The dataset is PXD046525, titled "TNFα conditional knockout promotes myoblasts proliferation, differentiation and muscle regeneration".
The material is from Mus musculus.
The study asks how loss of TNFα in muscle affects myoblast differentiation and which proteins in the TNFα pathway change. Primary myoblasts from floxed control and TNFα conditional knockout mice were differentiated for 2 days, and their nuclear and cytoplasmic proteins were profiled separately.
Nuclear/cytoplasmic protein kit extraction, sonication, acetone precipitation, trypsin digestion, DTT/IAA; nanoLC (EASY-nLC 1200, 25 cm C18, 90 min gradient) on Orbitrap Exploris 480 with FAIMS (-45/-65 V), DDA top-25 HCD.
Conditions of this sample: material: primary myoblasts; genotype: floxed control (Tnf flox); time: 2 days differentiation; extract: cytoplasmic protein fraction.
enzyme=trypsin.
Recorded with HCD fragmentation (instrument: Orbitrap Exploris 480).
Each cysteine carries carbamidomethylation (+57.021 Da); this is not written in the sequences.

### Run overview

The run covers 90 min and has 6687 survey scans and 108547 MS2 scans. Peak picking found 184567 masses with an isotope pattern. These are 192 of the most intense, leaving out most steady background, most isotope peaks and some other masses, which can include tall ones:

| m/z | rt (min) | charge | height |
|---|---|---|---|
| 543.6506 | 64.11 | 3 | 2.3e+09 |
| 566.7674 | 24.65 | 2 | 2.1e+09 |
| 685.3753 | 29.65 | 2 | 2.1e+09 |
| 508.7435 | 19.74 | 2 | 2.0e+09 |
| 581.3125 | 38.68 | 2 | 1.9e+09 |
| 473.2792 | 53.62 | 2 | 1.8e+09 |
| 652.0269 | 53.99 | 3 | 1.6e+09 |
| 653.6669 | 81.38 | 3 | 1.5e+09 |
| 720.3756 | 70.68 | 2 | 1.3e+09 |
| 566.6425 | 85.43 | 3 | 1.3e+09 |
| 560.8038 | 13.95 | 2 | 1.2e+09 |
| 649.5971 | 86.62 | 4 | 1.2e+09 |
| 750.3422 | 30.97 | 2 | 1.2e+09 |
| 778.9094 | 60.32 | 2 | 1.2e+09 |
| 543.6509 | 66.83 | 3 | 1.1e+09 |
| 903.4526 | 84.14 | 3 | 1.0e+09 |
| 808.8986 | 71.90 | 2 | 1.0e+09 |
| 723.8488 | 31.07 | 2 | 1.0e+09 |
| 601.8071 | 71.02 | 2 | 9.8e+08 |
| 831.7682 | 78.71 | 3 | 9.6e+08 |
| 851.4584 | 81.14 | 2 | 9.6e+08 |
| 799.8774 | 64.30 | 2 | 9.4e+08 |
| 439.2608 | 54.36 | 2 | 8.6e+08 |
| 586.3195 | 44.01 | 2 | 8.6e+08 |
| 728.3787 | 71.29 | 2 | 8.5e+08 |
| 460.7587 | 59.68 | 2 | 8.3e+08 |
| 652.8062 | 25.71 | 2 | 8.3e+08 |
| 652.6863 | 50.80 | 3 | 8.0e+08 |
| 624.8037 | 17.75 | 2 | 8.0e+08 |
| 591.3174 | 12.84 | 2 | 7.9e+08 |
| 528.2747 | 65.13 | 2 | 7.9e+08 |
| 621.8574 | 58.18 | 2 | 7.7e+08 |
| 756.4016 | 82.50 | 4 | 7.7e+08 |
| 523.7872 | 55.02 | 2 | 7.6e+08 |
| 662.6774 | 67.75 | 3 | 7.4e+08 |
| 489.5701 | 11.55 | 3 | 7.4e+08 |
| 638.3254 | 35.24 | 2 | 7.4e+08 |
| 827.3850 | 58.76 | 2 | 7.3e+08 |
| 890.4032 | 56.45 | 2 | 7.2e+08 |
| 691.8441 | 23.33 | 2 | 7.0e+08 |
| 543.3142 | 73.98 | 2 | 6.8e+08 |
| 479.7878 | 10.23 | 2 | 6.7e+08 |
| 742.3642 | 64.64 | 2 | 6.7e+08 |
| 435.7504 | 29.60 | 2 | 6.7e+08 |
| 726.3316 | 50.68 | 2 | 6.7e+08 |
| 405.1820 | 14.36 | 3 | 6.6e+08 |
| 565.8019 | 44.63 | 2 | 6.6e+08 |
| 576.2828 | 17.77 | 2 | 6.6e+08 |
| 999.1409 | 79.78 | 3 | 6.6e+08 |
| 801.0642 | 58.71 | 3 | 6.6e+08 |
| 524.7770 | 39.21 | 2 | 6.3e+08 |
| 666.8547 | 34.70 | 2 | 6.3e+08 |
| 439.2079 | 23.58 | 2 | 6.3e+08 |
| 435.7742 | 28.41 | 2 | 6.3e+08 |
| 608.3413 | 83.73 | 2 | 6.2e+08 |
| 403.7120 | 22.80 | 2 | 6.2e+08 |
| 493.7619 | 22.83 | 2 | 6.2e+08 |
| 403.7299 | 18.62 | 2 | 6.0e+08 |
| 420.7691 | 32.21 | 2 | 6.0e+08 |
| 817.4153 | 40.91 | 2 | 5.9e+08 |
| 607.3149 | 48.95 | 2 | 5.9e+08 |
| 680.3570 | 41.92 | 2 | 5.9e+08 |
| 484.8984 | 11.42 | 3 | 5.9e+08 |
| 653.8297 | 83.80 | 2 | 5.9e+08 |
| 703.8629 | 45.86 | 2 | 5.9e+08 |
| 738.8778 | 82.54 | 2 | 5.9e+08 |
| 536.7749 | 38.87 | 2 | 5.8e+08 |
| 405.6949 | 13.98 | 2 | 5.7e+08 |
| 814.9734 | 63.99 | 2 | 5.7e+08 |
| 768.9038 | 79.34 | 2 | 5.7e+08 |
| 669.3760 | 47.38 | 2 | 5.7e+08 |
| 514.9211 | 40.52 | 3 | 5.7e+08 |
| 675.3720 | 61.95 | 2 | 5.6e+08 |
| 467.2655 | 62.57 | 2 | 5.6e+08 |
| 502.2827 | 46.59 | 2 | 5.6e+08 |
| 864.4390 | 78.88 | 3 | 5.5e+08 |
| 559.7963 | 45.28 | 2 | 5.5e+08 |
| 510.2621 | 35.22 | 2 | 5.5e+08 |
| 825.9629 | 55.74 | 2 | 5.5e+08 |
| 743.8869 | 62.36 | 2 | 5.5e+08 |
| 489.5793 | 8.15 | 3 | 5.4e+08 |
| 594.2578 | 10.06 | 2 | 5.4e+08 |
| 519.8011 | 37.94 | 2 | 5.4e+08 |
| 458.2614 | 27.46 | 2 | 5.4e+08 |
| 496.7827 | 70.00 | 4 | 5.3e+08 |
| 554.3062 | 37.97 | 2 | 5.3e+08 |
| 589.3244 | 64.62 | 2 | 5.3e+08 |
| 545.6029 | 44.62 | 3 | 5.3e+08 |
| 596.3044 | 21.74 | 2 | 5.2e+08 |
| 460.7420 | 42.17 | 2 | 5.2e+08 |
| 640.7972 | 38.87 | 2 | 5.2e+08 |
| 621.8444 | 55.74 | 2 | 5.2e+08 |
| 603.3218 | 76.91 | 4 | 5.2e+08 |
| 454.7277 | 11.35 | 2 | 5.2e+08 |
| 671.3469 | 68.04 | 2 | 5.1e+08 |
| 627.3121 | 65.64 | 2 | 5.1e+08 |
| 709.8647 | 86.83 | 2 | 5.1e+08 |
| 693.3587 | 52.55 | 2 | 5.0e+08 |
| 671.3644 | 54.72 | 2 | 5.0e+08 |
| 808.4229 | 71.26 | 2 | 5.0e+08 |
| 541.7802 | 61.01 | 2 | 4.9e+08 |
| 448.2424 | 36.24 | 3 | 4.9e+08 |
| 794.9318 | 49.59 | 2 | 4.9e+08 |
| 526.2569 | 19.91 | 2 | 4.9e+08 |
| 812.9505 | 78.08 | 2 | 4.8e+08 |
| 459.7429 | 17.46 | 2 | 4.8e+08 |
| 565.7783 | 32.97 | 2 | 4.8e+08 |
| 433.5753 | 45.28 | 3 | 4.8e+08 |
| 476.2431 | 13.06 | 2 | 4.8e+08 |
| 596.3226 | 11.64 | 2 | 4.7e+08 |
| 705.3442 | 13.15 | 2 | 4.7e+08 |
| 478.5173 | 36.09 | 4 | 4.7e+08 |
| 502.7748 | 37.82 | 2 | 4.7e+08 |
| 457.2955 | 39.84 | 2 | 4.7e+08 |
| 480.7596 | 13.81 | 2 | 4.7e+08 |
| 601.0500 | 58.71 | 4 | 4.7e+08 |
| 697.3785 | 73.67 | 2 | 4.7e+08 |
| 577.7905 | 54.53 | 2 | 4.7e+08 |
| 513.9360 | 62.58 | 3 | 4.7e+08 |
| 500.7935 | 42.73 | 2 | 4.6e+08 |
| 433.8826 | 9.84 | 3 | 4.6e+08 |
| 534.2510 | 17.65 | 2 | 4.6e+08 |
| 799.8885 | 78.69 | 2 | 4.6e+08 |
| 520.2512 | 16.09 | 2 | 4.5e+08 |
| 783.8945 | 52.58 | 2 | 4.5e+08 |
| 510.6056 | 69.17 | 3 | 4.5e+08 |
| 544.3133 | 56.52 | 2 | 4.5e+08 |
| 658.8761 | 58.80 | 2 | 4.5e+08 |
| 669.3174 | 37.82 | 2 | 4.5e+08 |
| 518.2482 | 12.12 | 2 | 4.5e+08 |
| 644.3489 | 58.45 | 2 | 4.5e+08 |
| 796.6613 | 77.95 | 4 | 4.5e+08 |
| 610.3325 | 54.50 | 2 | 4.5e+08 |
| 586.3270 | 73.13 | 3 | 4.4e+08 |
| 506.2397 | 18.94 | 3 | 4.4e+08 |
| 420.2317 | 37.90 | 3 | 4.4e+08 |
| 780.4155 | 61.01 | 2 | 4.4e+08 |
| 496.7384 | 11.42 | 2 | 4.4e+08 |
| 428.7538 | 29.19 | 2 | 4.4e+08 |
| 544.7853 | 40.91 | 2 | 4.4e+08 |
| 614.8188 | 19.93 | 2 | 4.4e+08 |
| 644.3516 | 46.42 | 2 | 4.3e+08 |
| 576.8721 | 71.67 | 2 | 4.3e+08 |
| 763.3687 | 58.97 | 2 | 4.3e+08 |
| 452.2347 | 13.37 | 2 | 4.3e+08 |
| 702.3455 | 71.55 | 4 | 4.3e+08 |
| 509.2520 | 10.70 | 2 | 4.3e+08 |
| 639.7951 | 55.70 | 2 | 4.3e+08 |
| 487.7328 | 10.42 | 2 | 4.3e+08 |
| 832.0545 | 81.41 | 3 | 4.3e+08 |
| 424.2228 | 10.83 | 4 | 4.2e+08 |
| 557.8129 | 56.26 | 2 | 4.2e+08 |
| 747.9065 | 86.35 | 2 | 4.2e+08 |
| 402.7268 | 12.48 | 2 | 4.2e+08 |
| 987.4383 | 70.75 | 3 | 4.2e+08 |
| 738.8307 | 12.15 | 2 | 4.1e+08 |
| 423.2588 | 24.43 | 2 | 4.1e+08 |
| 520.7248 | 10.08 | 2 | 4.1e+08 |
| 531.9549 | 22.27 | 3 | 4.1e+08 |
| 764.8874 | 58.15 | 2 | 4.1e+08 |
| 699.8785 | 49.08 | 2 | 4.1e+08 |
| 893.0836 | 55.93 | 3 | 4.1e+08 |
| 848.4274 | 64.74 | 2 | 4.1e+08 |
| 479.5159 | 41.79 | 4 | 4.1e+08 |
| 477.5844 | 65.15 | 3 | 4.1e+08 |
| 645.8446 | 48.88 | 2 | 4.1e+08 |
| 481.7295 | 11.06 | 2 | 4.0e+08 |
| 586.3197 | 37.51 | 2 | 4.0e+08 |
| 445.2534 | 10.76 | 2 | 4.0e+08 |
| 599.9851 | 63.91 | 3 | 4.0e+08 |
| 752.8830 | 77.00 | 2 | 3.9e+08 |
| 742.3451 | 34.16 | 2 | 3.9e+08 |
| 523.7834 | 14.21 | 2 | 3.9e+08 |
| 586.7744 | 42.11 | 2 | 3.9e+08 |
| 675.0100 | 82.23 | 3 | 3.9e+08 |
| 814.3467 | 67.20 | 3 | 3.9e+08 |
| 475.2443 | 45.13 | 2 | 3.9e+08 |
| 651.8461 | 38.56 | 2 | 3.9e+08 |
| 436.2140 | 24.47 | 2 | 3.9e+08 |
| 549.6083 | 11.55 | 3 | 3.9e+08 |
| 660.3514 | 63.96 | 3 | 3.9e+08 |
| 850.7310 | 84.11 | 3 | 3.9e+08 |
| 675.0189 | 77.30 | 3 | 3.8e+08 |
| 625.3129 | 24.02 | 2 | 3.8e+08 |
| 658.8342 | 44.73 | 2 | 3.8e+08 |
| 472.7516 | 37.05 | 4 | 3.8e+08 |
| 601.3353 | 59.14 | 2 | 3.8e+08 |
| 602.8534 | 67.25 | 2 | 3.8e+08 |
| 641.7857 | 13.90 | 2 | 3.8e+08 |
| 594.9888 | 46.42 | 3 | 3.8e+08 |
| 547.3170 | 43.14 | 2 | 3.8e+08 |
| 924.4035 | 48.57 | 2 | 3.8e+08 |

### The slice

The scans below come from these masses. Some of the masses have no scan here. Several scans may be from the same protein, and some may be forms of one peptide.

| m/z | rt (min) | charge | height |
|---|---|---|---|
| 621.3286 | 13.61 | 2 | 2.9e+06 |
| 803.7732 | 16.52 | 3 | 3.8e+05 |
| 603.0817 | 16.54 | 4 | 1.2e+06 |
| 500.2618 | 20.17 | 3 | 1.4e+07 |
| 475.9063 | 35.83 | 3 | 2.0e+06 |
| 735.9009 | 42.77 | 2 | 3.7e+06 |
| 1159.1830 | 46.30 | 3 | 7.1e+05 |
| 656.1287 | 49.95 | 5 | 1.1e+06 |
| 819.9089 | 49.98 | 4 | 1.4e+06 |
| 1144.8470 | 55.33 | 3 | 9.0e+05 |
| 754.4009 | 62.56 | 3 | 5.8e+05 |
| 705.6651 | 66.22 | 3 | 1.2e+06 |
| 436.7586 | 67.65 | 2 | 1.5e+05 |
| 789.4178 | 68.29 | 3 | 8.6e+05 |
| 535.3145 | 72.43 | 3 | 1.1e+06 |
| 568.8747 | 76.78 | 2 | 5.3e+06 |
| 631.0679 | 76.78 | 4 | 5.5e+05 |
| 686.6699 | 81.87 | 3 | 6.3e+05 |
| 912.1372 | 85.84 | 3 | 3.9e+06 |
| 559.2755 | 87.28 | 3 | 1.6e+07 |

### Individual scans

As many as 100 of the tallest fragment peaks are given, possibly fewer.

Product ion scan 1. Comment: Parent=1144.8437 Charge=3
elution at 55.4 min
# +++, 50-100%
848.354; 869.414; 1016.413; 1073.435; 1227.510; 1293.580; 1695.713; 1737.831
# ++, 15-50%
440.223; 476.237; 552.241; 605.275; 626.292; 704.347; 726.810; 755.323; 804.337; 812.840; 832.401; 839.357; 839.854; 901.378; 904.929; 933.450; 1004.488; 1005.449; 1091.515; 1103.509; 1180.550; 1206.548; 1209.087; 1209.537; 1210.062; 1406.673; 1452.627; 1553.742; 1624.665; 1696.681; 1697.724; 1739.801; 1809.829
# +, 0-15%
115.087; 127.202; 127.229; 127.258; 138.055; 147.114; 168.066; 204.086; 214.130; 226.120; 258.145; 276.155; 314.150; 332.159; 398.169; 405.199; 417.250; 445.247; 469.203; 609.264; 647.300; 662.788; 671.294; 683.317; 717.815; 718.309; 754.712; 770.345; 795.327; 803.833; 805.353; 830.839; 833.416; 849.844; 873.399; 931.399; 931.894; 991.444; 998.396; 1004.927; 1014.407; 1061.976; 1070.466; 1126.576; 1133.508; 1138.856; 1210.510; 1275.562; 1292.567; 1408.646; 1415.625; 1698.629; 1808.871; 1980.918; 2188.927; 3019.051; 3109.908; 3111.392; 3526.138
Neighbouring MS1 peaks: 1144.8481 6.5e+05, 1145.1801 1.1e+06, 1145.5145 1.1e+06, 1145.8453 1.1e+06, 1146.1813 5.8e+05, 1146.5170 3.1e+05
Rank 1: RGPEGEGSMDGPGPQGDAPSFLSDSATQVEAEEK
Probability correct: 0.99
Runners-up: none
Interpreted peaks: 147.114 -> y1; 214.130 -> b2; 226.120 -> PQ internal; 258.145 -> y2-H2O; 276.155 -> y2; 314.150 -> PSF-H2O internal; 332.159 -> PSF internal; 398.169 -> PQGD internal; 405.199 -> y3; 440.223 -> b4; 445.247 -> PSFL internal; 469.203 -> PQGDA internal; 476.237 -> y4; 552.241 -> PGPQGD internal; 605.275 -> y5; 609.264 -> b6-NH3; 626.292 -> b6; 647.300 -> y12(2+); 662.788 -> b14(2+); 683.317 -> b7; 704.347 -> y6; 717.815 -> b15-H2O(2+); 718.309 -> b15-NH3(2+); 726.810 -> b15(2+); 755.323 -> b16(2+); 770.345 -> b8; 803.833 -> b17-H2O(2+); 804.337 -> b17-NH3(2+); 812.840 -> b17(2+); 832.401 -> y7; 839.357 -> b18-H2O(2+); 839.854 -> b18-NH3(2+); 848.354 -> b18(2+); 869.414 -> y16(2+); 901.378 -> b9; 904.929 -> y17(2+); 931.399 -> b20-H2O(2+); 931.894 -> b20-NH3(2+); 933.450 -> y8; 998.396 -> b10-H2O; 1004.488 -> y9; 1004.927 -> b21-H2O(2+); 1016.413 -> b10; 1061.976 -> b22-NH3(2+); 1070.466 -> b22(2+); 1073.435 -> b11; 1091.515 -> y10; 1103.509 -> y21(2+); 1138.856 -> precursor-H2O(3+); 1180.550 -> y23(2+); 1206.548 -> y11; 1227.510 -> b13; 1275.562 -> y12-H2O; 1292.567 -> b27-NH3(2+); 1293.580 -> y12; 1406.673 -> y13; 1452.627 -> b15; 1553.742 -> y14; 1624.665 -> b17; 1695.713 -> b18; 1737.831 -> y16; 1808.871 -> y17; 1980.918 -> y19

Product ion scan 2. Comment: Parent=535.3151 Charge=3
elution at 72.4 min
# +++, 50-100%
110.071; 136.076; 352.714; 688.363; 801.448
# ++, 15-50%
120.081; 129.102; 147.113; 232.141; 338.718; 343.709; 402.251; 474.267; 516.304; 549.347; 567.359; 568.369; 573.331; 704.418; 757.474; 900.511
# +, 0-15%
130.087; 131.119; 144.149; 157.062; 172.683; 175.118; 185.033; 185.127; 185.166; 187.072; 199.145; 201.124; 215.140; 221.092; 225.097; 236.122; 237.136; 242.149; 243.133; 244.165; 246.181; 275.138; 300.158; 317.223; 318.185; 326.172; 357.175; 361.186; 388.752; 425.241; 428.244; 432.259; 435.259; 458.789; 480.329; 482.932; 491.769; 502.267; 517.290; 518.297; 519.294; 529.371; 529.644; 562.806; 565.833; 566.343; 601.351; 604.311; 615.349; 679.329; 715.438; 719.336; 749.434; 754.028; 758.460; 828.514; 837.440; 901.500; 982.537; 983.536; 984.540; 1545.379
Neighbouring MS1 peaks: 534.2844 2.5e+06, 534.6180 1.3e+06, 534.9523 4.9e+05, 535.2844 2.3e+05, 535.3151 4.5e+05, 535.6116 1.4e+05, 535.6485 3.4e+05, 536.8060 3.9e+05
Rank 1: RLPISHVLDVLEGR
Probability correct: 0.99
Runners-up: none
Interpreted peaks: 110.071 -> Imm-H; 175.118 -> y1; 187.072 -> EG internal; 201.124 -> IS internal; 215.140 -> LE-CO internal; 225.097 -> SH internal; 232.141 -> y2; 237.136 -> HV internal; 243.133 -> LE internal; 343.709 -> b6-H2O(2+); 352.714 -> b6(2+); 361.186 -> y3; 402.251 -> b7(2+); 458.789 -> b8(2+); 474.267 -> y4; 480.329 -> b4; 516.304 -> b9(2+); 519.294 -> y9(2+); 529.644 -> precursor-NH3(3+); 549.347 -> b5-H2O; 562.806 -> y10(2+); 565.833 -> b10(2+); 567.359 -> b5; 573.331 -> y5; 688.363 -> y6; 704.418 -> b6; 801.448 -> y7; 900.511 -> y8

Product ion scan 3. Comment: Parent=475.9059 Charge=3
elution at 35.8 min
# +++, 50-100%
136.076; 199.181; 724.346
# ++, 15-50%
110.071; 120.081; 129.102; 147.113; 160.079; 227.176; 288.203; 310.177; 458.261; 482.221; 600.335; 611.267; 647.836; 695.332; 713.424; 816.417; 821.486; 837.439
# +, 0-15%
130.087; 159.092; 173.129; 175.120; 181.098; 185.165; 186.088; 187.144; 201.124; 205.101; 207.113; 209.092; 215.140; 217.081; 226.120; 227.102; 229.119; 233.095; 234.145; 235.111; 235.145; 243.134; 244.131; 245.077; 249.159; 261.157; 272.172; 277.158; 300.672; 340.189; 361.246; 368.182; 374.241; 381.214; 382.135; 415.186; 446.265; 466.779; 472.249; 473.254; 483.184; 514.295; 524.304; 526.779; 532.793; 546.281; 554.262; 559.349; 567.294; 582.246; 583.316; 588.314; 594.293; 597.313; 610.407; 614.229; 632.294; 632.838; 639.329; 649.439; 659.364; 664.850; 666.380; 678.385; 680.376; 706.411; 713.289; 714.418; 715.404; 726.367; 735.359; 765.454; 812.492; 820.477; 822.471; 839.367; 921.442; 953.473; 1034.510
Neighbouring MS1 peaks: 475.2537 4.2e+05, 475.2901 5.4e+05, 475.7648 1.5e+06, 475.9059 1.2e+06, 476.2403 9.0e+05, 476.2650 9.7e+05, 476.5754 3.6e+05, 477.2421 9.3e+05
Rank 1: MTEDHVLPELNK
Probability correct: 0.99
Runners-up: none
Interpreted peaks: 110.071 -> Imm-H; 129.102 -> y1-H2O; 130.087 -> y1-NH3; 147.113 -> y1; 205.101 -> a2; 233.095 -> b2; 244.131 -> y2-NH3; 261.157 -> y2; 300.672 -> y5(2+); 340.189 -> LPE internal; 374.241 -> y3; 382.135 -> EDH internal; 483.184 -> TEDH internal; 532.793 -> y9(2+); 583.316 -> y5-NH3; 588.314 -> y10-H2O(2+); 597.313 -> y10(2+); 600.335 -> y5; 614.229 -> b5; 639.329 -> y11-NH3(2+); 647.836 -> y11(2+); 713.289 -> b6; 713.424 -> y6; 812.492 -> y7

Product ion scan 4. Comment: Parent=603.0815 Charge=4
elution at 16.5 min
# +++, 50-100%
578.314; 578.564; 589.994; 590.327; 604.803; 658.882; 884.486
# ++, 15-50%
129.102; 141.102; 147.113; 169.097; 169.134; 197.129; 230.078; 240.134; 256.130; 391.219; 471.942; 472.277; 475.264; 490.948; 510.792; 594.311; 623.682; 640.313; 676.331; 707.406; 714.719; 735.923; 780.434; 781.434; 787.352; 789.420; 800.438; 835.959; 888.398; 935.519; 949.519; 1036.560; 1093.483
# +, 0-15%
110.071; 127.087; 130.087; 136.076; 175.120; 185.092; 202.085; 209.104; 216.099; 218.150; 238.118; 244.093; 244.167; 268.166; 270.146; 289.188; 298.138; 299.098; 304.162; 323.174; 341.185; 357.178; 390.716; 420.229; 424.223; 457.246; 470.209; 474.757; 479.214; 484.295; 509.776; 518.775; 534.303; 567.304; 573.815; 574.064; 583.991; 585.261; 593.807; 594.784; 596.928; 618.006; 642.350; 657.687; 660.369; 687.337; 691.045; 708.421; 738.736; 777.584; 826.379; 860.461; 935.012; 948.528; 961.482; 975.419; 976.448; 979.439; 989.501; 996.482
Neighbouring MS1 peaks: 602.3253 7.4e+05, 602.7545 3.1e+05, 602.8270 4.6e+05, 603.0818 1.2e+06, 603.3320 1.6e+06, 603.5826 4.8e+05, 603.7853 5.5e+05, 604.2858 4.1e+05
Rank 1: VPAATTTPAEGPPAKPGSHTLRPR
Probability correct: 0.99
Runners-up: none
Interpreted peaks: 110.071 -> Imm-H; 169.134 -> a2; 175.120 -> y1; 197.129 -> b2; 240.134 -> PAA internal; 268.166 -> b3; 270.146 -> TPA internal; 298.138 -> PAE internal; 323.174 -> GPPA internal; 341.185 -> PAAT internal; 471.942 -> y13(3+); 472.277 -> y13(3+) 13C; 490.948 -> y14(3+); 510.792 -> y9(2+); 578.314 -> y23(4+); 578.564 -> y23(4+) 13C; 589.994 -> y17(3+); 590.327 -> y17(3+) 13C; 623.682 -> y18(3+); 642.350 -> b7; 658.882 -> y12(2+); 691.045 -> y20(3+); 707.406 -> y13(2+); 714.719 -> y21(3+); 735.923 -> y14(2+); 800.438 -> y15(2+); 835.959 -> y16(2+); 884.486 -> y17(2+); 935.012 -> y18(2+); 935.519 -> y18(2+) 13C

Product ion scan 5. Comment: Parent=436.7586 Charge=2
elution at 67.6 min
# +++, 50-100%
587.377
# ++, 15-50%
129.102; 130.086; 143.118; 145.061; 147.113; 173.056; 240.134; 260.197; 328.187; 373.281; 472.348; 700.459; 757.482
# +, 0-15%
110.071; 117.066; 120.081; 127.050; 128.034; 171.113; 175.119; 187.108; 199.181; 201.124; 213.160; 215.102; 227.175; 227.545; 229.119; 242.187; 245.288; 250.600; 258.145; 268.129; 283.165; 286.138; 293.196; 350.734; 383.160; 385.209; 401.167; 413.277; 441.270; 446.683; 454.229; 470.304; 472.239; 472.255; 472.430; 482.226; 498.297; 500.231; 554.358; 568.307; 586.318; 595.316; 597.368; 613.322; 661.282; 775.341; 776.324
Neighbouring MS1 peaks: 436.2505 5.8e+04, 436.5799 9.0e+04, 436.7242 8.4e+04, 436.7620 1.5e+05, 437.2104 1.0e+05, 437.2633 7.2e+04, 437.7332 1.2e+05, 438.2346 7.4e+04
Rank 1: EGVVDILK
Probability correct: 0.70
Runners-up: none
Interpreted peaks: 129.102 -> y1-H2O; 130.086 -> y1-NH3; 147.113 -> y1; 242.187 -> y2-H2O; 258.145 -> a3; 260.197 -> y2; 268.129 -> b3-H2O; 286.138 -> b3; 328.187 -> VDI internal; 373.281 -> y3; 385.209 -> b4; 441.270 -> VDIL internal; 470.304 -> y4-H2O; 472.239 -> a5; 482.226 -> b5-H2O; 500.231 -> b5; 587.377 -> y5; 595.316 -> b6-H2O; 613.322 -> b6

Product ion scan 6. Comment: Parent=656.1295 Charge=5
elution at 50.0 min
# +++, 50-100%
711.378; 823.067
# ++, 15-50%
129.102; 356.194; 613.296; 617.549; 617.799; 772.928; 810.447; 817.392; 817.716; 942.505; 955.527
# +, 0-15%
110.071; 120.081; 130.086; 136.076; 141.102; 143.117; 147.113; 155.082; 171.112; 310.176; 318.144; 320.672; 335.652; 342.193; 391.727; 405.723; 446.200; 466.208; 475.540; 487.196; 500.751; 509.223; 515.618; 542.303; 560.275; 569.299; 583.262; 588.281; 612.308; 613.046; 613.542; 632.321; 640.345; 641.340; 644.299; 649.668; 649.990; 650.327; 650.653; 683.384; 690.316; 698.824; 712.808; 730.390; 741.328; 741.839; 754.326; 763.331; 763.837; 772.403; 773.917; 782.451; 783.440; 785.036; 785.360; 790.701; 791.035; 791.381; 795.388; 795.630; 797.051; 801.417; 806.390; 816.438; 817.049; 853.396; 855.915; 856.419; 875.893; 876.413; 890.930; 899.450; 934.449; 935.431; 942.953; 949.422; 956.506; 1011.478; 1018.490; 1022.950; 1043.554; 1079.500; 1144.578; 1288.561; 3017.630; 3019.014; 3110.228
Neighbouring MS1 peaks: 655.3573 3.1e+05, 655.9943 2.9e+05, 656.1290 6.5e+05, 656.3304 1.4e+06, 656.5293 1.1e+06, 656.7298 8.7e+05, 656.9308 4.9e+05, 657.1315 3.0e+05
Rank 1: VSRPEAAVPGYQHSSESVNTHTPQFFIYK
Probability correct: 0.99
Runners-up: none
Interpreted peaks: 110.071 -> Imm-H; 120.081 -> Imm-F; 129.102 -> y1-H2O; 130.086 -> y1-NH3; 136.076 -> Imm-Y; 143.117 -> AV-CO internal; 147.113 -> y1; 155.082 -> PG internal; 171.112 -> AV internal; 310.176 -> y2; 318.144 -> PGY internal; 320.672 -> b6(2+); 356.194 -> b7(2+); 405.723 -> b8(2+); 446.200 -> PGYQ internal; 569.299 -> b5; 583.262 -> PGYQH internal; 632.321 -> y10-H2O(2+); 640.345 -> b6; 641.340 -> y10(2+); 683.384 -> a7; 711.378 -> b7; 782.451 -> a8; 790.701 -> y20(3+); 791.035 -> y20(3+) 13C; 810.447 -> b8; 823.067 -> y21(3+); 855.915 -> y14(2+); 856.419 -> y14(2+) 13C; 890.930 -> y15-NH3(2+); 899.450 -> y15(2+); 934.449 -> y16-NH3(2+); 942.505 -> y7; 942.953 -> y16(2+); 1011.478 -> y17(2+); 1043.554 -> y8

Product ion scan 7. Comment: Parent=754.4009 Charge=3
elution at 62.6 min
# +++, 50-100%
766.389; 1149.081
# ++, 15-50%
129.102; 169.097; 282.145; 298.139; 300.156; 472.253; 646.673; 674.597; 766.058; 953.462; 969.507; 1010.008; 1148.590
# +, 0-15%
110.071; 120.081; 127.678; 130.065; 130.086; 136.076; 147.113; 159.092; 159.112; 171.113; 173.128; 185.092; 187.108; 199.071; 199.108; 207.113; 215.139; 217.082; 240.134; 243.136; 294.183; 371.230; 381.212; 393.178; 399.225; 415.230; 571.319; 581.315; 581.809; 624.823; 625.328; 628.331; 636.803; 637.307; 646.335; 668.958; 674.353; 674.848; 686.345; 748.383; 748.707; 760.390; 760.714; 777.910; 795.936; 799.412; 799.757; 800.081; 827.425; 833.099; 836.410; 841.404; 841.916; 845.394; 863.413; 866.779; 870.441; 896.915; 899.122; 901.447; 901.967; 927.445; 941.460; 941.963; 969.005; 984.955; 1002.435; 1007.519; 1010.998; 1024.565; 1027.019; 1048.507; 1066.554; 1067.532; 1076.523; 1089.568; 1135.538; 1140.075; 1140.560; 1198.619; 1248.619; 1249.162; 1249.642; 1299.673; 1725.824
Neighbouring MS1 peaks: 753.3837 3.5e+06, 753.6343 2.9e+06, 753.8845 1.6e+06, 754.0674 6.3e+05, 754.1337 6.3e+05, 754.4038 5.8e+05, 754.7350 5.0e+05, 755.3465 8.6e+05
Rank 1: KLILADREEVEQEADNIFK picked at isotope +1
Probability correct: 0.90
Runners-up: none
Interpreted peaks: 120.081 -> Imm-F; 129.102 -> y1-H2O; 130.086 -> y1-NH3; 147.113 -> y1; 294.183 -> y2; 748.383 -> precursor-NH3(3+); 836.410 -> y7; 870.441 -> b15(2+); 896.915 -> y15(2+); 953.462 -> y16(2+); 1010.008 -> y17(2+); 1066.554 -> y18(2+)

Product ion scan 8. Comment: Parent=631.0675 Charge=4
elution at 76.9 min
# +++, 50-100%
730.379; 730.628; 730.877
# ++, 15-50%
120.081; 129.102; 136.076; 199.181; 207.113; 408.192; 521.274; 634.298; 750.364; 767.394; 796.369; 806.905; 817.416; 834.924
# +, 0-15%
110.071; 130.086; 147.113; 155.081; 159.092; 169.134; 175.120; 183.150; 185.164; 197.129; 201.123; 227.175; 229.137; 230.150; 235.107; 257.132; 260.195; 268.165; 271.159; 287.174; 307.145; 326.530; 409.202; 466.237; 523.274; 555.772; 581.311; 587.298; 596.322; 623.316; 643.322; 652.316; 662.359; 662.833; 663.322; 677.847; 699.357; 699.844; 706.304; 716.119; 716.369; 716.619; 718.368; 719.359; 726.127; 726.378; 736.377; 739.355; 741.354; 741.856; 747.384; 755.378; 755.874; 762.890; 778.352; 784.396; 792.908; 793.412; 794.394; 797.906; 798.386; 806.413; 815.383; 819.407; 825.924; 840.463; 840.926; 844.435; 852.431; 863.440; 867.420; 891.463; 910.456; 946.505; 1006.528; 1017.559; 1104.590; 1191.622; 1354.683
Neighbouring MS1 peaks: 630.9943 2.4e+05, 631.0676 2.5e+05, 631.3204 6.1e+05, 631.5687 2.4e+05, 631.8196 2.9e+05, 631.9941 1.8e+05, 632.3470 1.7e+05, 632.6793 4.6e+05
Rank 1: TKTEDMISQLHTNLLGSMLTCK
Probability correct: 0.99
Runners-up: none
Interpreted peaks: 110.071 -> Imm-H; 129.102 -> y1-H2O; 130.086 -> y1-NH3; 147.113 -> y1; 230.150 -> b2; 307.145 -> y2; 408.192 -> y3; 521.274 -> y4; 634.298 -> y5-H2O; 652.316 -> y5; 706.304 -> b6; 739.355 -> y6; 741.354 -> b13-H2O(2+); 741.856 -> b13-NH3(2+); 750.364 -> b13(2+); 778.352 -> y7-H2O; 796.369 -> y7; 797.906 -> b14-H2O(2+); 798.386 -> b14-NH3(2+); 806.905 -> b14(2+); 863.440 -> b15(2+)

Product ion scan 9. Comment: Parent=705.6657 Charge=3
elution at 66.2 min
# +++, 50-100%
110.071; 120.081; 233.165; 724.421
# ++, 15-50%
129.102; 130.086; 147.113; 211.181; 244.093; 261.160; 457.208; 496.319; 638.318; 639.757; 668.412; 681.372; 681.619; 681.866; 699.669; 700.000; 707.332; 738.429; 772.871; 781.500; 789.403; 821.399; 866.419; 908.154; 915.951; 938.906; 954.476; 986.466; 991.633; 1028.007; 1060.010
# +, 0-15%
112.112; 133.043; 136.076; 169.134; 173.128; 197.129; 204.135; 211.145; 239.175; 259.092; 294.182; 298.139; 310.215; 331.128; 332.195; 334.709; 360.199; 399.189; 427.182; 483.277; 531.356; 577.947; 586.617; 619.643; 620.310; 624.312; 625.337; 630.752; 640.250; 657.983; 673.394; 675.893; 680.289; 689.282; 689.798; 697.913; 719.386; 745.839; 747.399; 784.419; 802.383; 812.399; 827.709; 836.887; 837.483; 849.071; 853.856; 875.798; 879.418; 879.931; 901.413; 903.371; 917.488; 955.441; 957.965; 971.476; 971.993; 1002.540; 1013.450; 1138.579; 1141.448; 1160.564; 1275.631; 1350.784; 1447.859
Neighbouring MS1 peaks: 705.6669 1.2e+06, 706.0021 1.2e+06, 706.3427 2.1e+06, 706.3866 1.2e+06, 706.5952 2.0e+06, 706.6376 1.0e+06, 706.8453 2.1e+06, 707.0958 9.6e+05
Rank 1: EEVHQMEEEHVILSMFK
Probability correct: 0.99
Runners-up: none
Interpreted peaks: 110.071 -> Imm-H; 120.081 -> Imm-F; 129.102 -> y1-H2O; 130.086 -> y1-NH3; 147.113 -> y1; 259.092 -> b2; 294.182 -> y2; 586.617 -> y14(3+); 619.643 -> y15(3+); 625.337 -> y5; 630.752 -> b10-H2O(2+); 639.757 -> b10(2+); 680.289 -> b11-H2O(2+); 689.282 -> b11(2+); 699.669 -> precursor-H2O(3+); 700.000 -> precursor-NH3(3+); 738.429 -> y6; 745.839 -> b12(2+); 802.383 -> b13(2+); 836.887 -> b14-H2O(2+); 837.483 -> y7; 879.418 -> y14(2+); 1141.448 -> b9
Another precursor seems to contribute: VPGSIQHVYGAQHPPFDPLLHGTLLK (4+, m/z 706.14): 197.129 -> b2; 668.412 -> y6; 719.386 -> b7; 991.633 -> y9; 1350.784 -> y12

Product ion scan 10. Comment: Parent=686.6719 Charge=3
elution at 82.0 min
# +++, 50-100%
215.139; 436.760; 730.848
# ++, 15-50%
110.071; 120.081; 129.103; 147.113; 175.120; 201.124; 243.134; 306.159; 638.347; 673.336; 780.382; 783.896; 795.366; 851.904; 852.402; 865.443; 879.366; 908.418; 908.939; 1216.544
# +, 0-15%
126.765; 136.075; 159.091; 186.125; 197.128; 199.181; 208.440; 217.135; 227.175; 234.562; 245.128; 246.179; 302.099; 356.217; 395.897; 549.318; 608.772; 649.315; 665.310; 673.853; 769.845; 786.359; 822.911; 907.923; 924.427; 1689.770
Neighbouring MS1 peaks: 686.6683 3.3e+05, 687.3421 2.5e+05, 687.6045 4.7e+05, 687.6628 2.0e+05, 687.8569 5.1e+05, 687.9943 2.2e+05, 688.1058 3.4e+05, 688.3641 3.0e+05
Rank 1: EILLEMIHSIQN(deam)SQDMR
Probability correct: 0.85
Runners-up: EILLEMIHSIQ(deam)NSQDMR (0.05); EILLEMIHSIQNSQ(deam)DMR (0.05)
The peaks do not settle the modification site.
Interpreted peaks for the leading candidate: 110.071 -> Imm-H; 175.120 -> y1; 215.139 -> a2; 243.134 -> b2; 306.159 -> y2; 356.217 -> b3; 608.772 -> y10(2+); 665.310 -> y11(2+); 730.848 -> y12(2+); 786.359 -> y13-H2O(2+); 795.366 -> y13(2+); 851.904 -> y14(2+); 852.402 -> y14(2+) 13C; 879.366 -> y7; 1216.544 -> y10

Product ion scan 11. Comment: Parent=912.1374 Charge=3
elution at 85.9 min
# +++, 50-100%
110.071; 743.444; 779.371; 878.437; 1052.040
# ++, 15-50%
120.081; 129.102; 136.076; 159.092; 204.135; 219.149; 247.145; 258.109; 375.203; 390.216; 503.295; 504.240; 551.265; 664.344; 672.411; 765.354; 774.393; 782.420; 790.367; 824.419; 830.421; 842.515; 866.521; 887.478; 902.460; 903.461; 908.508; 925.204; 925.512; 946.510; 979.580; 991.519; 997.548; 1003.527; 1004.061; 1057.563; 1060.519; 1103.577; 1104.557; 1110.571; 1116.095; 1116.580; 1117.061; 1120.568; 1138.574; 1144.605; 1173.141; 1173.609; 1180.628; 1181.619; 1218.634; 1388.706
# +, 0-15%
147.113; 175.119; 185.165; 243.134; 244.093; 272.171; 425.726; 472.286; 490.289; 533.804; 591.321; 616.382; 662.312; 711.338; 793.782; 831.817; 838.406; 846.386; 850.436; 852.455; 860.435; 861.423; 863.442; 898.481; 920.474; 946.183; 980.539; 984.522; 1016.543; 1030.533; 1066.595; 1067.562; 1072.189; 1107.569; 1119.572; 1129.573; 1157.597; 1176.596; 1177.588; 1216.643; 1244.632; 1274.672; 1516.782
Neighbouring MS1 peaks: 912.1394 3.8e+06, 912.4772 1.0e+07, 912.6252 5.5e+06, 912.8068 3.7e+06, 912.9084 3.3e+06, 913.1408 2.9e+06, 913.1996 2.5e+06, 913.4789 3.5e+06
Rank 1: FVQEKPTTTSVQDEFMHLLLWGK
Probability correct: 0.99
Runners-up: none
Interpreted peaks: 110.071 -> Imm-H; 120.081 -> Imm-F; 129.102 -> y1-H2O; 147.113 -> y1; 159.092 -> Imm-W; 204.135 -> y2; 219.149 -> a2; 247.145 -> b2; 375.203 -> b3; 390.216 -> y3; 503.295 -> y4; 504.240 -> b4; 616.382 -> y5; 866.521 -> y7; 902.460 -> y15(2+); 980.539 -> y8-NH3; 997.548 -> y8; 1052.040 -> y18(2+); 1107.569 -> b19-H2O(2+); 1116.095 -> y19(2+); 1119.572 -> b10; 1218.634 -> b11; 1244.632 -> y21(2+); 1388.706 -> y11; 1516.782 -> y12
Another precursor seems to contribute: RNDFQLIGIQDGYLSLLQDSGEVR (3+, m/z 912.81): 175.119 -> y1; 662.312 -> y6; 774.393 -> b6; 790.367 -> y7; 887.478 -> b7; 1016.543 -> y9; 1103.577 -> y10

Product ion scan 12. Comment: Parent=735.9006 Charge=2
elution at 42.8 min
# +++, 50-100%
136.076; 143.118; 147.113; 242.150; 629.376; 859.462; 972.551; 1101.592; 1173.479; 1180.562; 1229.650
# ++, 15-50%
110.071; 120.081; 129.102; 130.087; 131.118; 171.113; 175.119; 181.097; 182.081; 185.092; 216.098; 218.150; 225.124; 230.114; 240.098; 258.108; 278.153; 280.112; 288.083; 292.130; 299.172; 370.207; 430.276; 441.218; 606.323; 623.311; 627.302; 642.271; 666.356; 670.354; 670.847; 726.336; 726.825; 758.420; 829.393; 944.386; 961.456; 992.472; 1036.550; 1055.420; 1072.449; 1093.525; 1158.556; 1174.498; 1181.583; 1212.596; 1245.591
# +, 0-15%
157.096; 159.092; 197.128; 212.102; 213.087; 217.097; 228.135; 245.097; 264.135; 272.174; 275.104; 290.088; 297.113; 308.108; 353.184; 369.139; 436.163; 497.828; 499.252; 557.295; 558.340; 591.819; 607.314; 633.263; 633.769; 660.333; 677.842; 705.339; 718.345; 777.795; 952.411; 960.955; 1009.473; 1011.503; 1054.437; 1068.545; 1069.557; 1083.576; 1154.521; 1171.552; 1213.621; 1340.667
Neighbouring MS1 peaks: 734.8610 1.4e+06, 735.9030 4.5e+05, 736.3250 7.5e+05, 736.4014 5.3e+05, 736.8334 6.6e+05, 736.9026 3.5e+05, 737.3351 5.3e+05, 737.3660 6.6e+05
Rank 1: LQQELTEAQAALR
Probability correct: 0.99
Runners-up: none
Interpreted peaks: 175.119 -> y1; 225.124 -> b2-NH3; 242.150 -> b2; 353.184 -> b3-NH3; 370.207 -> b3; 430.276 -> y4; 499.252 -> b4; 558.340 -> y5; 606.323 -> y11-H2O(2+); 629.376 -> y6; 670.354 -> y12-H2O(2+); 670.847 -> y12-NH3(2+); 758.420 -> y7; 859.462 -> y8; 972.551 -> y9; 1083.576 -> y10-H2O; 1101.592 -> y10; 1229.650 -> y11; 1340.667 -> y12-NH3

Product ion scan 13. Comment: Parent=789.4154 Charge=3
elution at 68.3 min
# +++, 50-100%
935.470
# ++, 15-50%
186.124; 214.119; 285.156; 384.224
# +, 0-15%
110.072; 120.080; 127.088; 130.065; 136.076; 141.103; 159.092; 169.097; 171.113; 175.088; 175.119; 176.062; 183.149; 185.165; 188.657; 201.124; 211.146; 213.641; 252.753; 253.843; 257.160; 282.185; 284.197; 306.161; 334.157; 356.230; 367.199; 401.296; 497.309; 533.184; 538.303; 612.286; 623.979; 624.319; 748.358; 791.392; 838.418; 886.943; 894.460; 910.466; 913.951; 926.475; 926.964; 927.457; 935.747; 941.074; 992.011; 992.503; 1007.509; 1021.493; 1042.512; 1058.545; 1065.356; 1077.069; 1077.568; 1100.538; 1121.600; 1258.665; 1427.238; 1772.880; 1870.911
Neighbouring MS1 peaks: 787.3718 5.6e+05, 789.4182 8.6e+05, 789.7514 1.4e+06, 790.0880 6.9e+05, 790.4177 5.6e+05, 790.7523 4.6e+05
Rank 1: NVAVIPPGTGMAHQVNLEYLSR
Probability correct: 0.99
Runners-up: none
Interpreted peaks: 110.072 -> Imm-H; 136.076 -> Imm-Y; 171.113 -> VA internal; 175.119 -> y1; 183.149 -> IP-CO internal; 186.124 -> a2; 201.124 -> LS internal; 211.146 -> IP internal; 214.119 -> b2; 257.160 -> a3; 284.197 -> AVI internal; 285.156 -> b3; 356.230 -> a4; 367.199 -> b4-NH3; 384.224 -> b4; 497.309 -> b5; 538.303 -> y4; 838.418 -> y15(2+); 886.943 -> y16(2+); 926.964 -> y17-NH3(2+); 935.470 -> y17(2+); 992.011 -> y18(2+); 1077.069 -> y20(2+); 1077.568 -> y20(2+) 13C; 1121.600 -> y9; 1258.665 -> y10; 1772.880 -> y16

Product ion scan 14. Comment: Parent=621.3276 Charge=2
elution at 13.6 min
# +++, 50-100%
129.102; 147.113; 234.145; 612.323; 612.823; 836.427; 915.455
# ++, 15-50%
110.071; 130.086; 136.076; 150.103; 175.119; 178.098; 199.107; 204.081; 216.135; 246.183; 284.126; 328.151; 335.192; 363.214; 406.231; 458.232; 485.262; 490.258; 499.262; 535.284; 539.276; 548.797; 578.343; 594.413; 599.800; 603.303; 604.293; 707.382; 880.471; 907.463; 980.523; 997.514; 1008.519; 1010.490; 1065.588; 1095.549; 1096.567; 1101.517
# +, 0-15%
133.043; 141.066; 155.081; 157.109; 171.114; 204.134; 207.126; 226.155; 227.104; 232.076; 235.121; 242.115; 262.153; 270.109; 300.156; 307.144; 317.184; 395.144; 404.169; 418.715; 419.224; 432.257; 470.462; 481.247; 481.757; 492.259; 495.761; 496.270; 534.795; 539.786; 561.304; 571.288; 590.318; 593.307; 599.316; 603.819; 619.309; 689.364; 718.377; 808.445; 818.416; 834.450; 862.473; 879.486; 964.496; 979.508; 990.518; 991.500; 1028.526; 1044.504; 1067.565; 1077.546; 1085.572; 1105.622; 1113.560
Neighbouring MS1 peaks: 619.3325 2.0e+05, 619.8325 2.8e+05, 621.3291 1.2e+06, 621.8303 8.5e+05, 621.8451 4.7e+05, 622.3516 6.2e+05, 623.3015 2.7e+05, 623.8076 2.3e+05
Rank 1: RGPPGLEEATSK
Probability correct: 0.99
Runners-up: none
Interpreted peaks: 129.102 -> y1-H2O; 130.086 -> y1-NH3; 147.113 -> y1; 216.135 -> y2-H2O; 234.145 -> y2; 300.156 -> GLE internal; 317.184 -> y3-H2O; 335.192 -> y3; 406.231 -> y4; 418.715 -> b8(2+); 495.761 -> b10-H2O(2+); 539.276 -> b11-H2O(2+); 578.343 -> b6; 612.323 -> precursor-H2O(2+); 612.823 -> precursor-NH3(2+); 689.364 -> b7-H2O; 707.382 -> b7; 818.416 -> b8-H2O; 836.427 -> b8; 907.463 -> b9; 980.523 -> a10; 991.500 -> b10-NH3; 1008.519 -> b10; 1028.526 -> y10; 1077.546 -> b11-H2O; 1095.549 -> b11

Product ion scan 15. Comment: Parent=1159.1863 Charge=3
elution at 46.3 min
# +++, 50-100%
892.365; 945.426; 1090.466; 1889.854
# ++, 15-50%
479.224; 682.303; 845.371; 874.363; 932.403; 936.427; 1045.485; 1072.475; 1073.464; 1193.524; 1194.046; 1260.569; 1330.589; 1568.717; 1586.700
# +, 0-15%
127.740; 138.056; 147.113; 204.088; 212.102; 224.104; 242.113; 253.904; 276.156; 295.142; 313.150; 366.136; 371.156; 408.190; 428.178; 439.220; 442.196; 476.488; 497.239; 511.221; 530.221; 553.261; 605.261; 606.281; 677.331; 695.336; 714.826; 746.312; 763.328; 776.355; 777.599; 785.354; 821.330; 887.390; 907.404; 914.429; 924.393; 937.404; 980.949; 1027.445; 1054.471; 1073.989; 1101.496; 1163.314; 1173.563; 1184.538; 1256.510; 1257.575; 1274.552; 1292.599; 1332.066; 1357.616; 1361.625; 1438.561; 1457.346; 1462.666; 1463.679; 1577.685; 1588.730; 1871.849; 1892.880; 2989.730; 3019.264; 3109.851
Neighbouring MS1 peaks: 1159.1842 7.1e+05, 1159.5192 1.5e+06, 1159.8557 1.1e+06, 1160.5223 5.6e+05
Rank 1: APASDYGTEPTPSGPSAPGGTDTTSQLSYENYEK
Probability correct: 0.99
Runners-up: none
Interpreted peaks: 147.113 -> y1; 212.102 -> PGG internal; 224.104 -> PSG-H2O internal; 242.113 -> PSG internal; 276.156 -> y2; 313.150 -> GPSA internal; 371.156 -> PASD internal; 428.178 -> PGGTD internal; 439.220 -> y3; 442.196 -> b5; 497.239 -> PSGPSA internal; 553.261 -> y4; 605.261 -> b6; 682.303 -> y5; 763.328 -> b8; 845.371 -> y6; 874.363 -> b9-H2O; 892.365 -> b9; 932.403 -> y7; 936.427 -> y17-H2O(2+); 945.426 -> y17(2+); 980.949 -> y18(2+); 1045.485 -> y8; 1072.475 -> b11-H2O; 1090.466 -> b11; 1101.496 -> y21(2+); 1173.563 -> y9; 1184.538 -> y23-H2O(2+); 1193.524 -> y23(2+); 1260.569 -> y10; 1274.552 -> b13; 1292.599 -> y25(2+); 1361.625 -> y11; 1462.666 -> y12; 1463.679 -> y12 13C; 1568.717 -> b17-H2O; 1577.685 -> y13; 1586.700 -> b17; 1871.849 -> y17-H2O; 1889.854 -> y17; 3019.264 -> b31-H2O

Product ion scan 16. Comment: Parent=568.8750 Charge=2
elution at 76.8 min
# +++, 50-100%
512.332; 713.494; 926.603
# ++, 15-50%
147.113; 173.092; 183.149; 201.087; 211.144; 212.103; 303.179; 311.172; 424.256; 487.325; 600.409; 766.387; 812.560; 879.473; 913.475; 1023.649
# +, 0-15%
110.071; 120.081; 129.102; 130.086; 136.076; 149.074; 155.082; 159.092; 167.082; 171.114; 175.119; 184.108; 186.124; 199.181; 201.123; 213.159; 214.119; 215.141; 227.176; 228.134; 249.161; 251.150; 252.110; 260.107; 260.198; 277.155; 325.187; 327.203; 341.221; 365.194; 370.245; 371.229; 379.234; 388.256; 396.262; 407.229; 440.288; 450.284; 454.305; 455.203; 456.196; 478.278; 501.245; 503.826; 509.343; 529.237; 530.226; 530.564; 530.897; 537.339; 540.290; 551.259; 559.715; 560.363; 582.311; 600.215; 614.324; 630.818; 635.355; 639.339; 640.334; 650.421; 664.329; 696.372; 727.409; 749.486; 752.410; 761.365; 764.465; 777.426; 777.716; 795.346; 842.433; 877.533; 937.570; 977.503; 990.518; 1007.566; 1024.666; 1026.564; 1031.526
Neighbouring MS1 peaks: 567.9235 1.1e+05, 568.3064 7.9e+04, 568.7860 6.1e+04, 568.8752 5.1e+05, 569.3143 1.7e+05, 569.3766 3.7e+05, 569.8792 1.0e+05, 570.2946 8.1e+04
Rank 1: LPNVLIVQLK
Probability correct: 0.99
Runners-up: none
Interpreted peaks: 129.102 -> y1-H2O; 130.086 -> y1-NH3; 147.113 -> y1; 183.149 -> a2; 184.108 -> PN-CO internal; 186.124 -> NV-CO internal; 199.181 -> LI-CO internal; 211.144 -> b2; 212.103 -> PN internal; 213.159 -> VL internal; 214.119 -> NV internal; 227.176 -> LI internal; 228.134 -> VQ internal; 260.198 -> y2; 311.172 -> PNV internal; 325.187 -> b3; 327.203 -> NVL internal; 341.221 -> IVQ internal; 370.245 -> y3-H2O; 371.229 -> y3-NH3; 388.256 -> y3; 396.262 -> a4; 407.229 -> b4-NH3; 424.256 -> b4; 440.288 -> NVLI internal; 454.305 -> LIVQ internal; 487.325 -> y4; 509.343 -> a5; 512.332 -> y9(2+); 537.339 -> b5; 560.363 -> precursor-NH3(2+); 600.409 -> y5; 650.421 -> b6; 713.494 -> y6; 749.486 -> b7; 812.560 -> y7; 926.603 -> y8; 1023.649 -> y9

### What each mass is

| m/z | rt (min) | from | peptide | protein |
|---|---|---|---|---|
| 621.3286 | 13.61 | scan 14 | RGPPGLEEATSK | Usp19 |
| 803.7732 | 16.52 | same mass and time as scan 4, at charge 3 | VPAATTTPAEGPPAKPGSHTLRPR | Cdc42bpg |
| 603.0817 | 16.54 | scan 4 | VPAATTTPAEGPPAKPGSHTLRPR | Cdc42bpg |
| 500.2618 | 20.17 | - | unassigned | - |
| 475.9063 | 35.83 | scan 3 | MTEDHVLPELNK | Anapc4 |
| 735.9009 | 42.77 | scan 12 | LQQELTEAQAALR | Cdc42bpg |
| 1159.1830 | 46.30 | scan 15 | APASDYGTEPTPSGPSAPGGTDTTSQLSYENYEK | Kirrel1 |
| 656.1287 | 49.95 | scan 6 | VSRPEAAVPGYQHSSESVNTHTPQFFIYK | Usp19 |
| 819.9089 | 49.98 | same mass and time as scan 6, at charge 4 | VSRPEAAVPGYQHSSESVNTHTPQFFIYK | Usp19 |
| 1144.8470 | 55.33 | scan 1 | RGPEGEGSMDGPGPQGDAPSFLSDSATQVEAEEK | Usp19 |
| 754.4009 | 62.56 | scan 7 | KLILADREEVEQEADNIFK picked at isotope +1 | Dph5 |
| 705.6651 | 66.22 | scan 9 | EEVHQMEEEHVILSMFK | Ireb2 |
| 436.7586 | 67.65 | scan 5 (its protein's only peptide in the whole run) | EGVVDILK (uncertain) | Ptpn5, if the peptide is right (rests on one peptide) |
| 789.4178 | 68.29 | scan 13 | NVAVIPPGTGMAHQVNLEYLSR | Ireb2 |
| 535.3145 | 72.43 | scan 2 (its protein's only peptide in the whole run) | RLPISHVLDVLEGR | Jmjd7 (rests on one peptide) |
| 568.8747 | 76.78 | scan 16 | LPNVLIVQLK | Usp19 |
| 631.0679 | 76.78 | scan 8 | TKTEDMISQLHTNLLGSMLTCK | Cbr4 |
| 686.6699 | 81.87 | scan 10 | EILLEMIHSIQN(deam)SQDMR (site uncertain) | Bag2 |
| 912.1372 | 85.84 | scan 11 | FVQEKPTTTSVQDEFMHLLLWGK | Anapc4 |
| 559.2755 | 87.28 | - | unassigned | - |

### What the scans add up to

- Scans 1, 6, 14 and 16: 4 peptides of Ubiquitin carboxyl-terminal hydrolase 19 (Usp19, Q3UJD6). These scans cover residues 12-23, 213-246, 1007-1035 and 1141-1150 of its 1360 residues.
- Scans 3 and 11: 2 peptides of Anaphase-promoting complex subunit 4 (Anapc4, Q91W96). These scans cover residues 290-312 and 428-439 of its 807 residues.
- Scans 4 and 12: 2 peptides of Serine/threonine-protein kinase MRCK gamma (Cdc42bpg, Q80UW5). These scans cover residues 495-507 and 860-883 of its 1551 residues.
- Scans 9 and 13: 2 peptides of Iron-responsive element-binding protein 2 (Ireb2, Q811J3). These scans cover residues 242-263 and 669-685 of its 963 residues.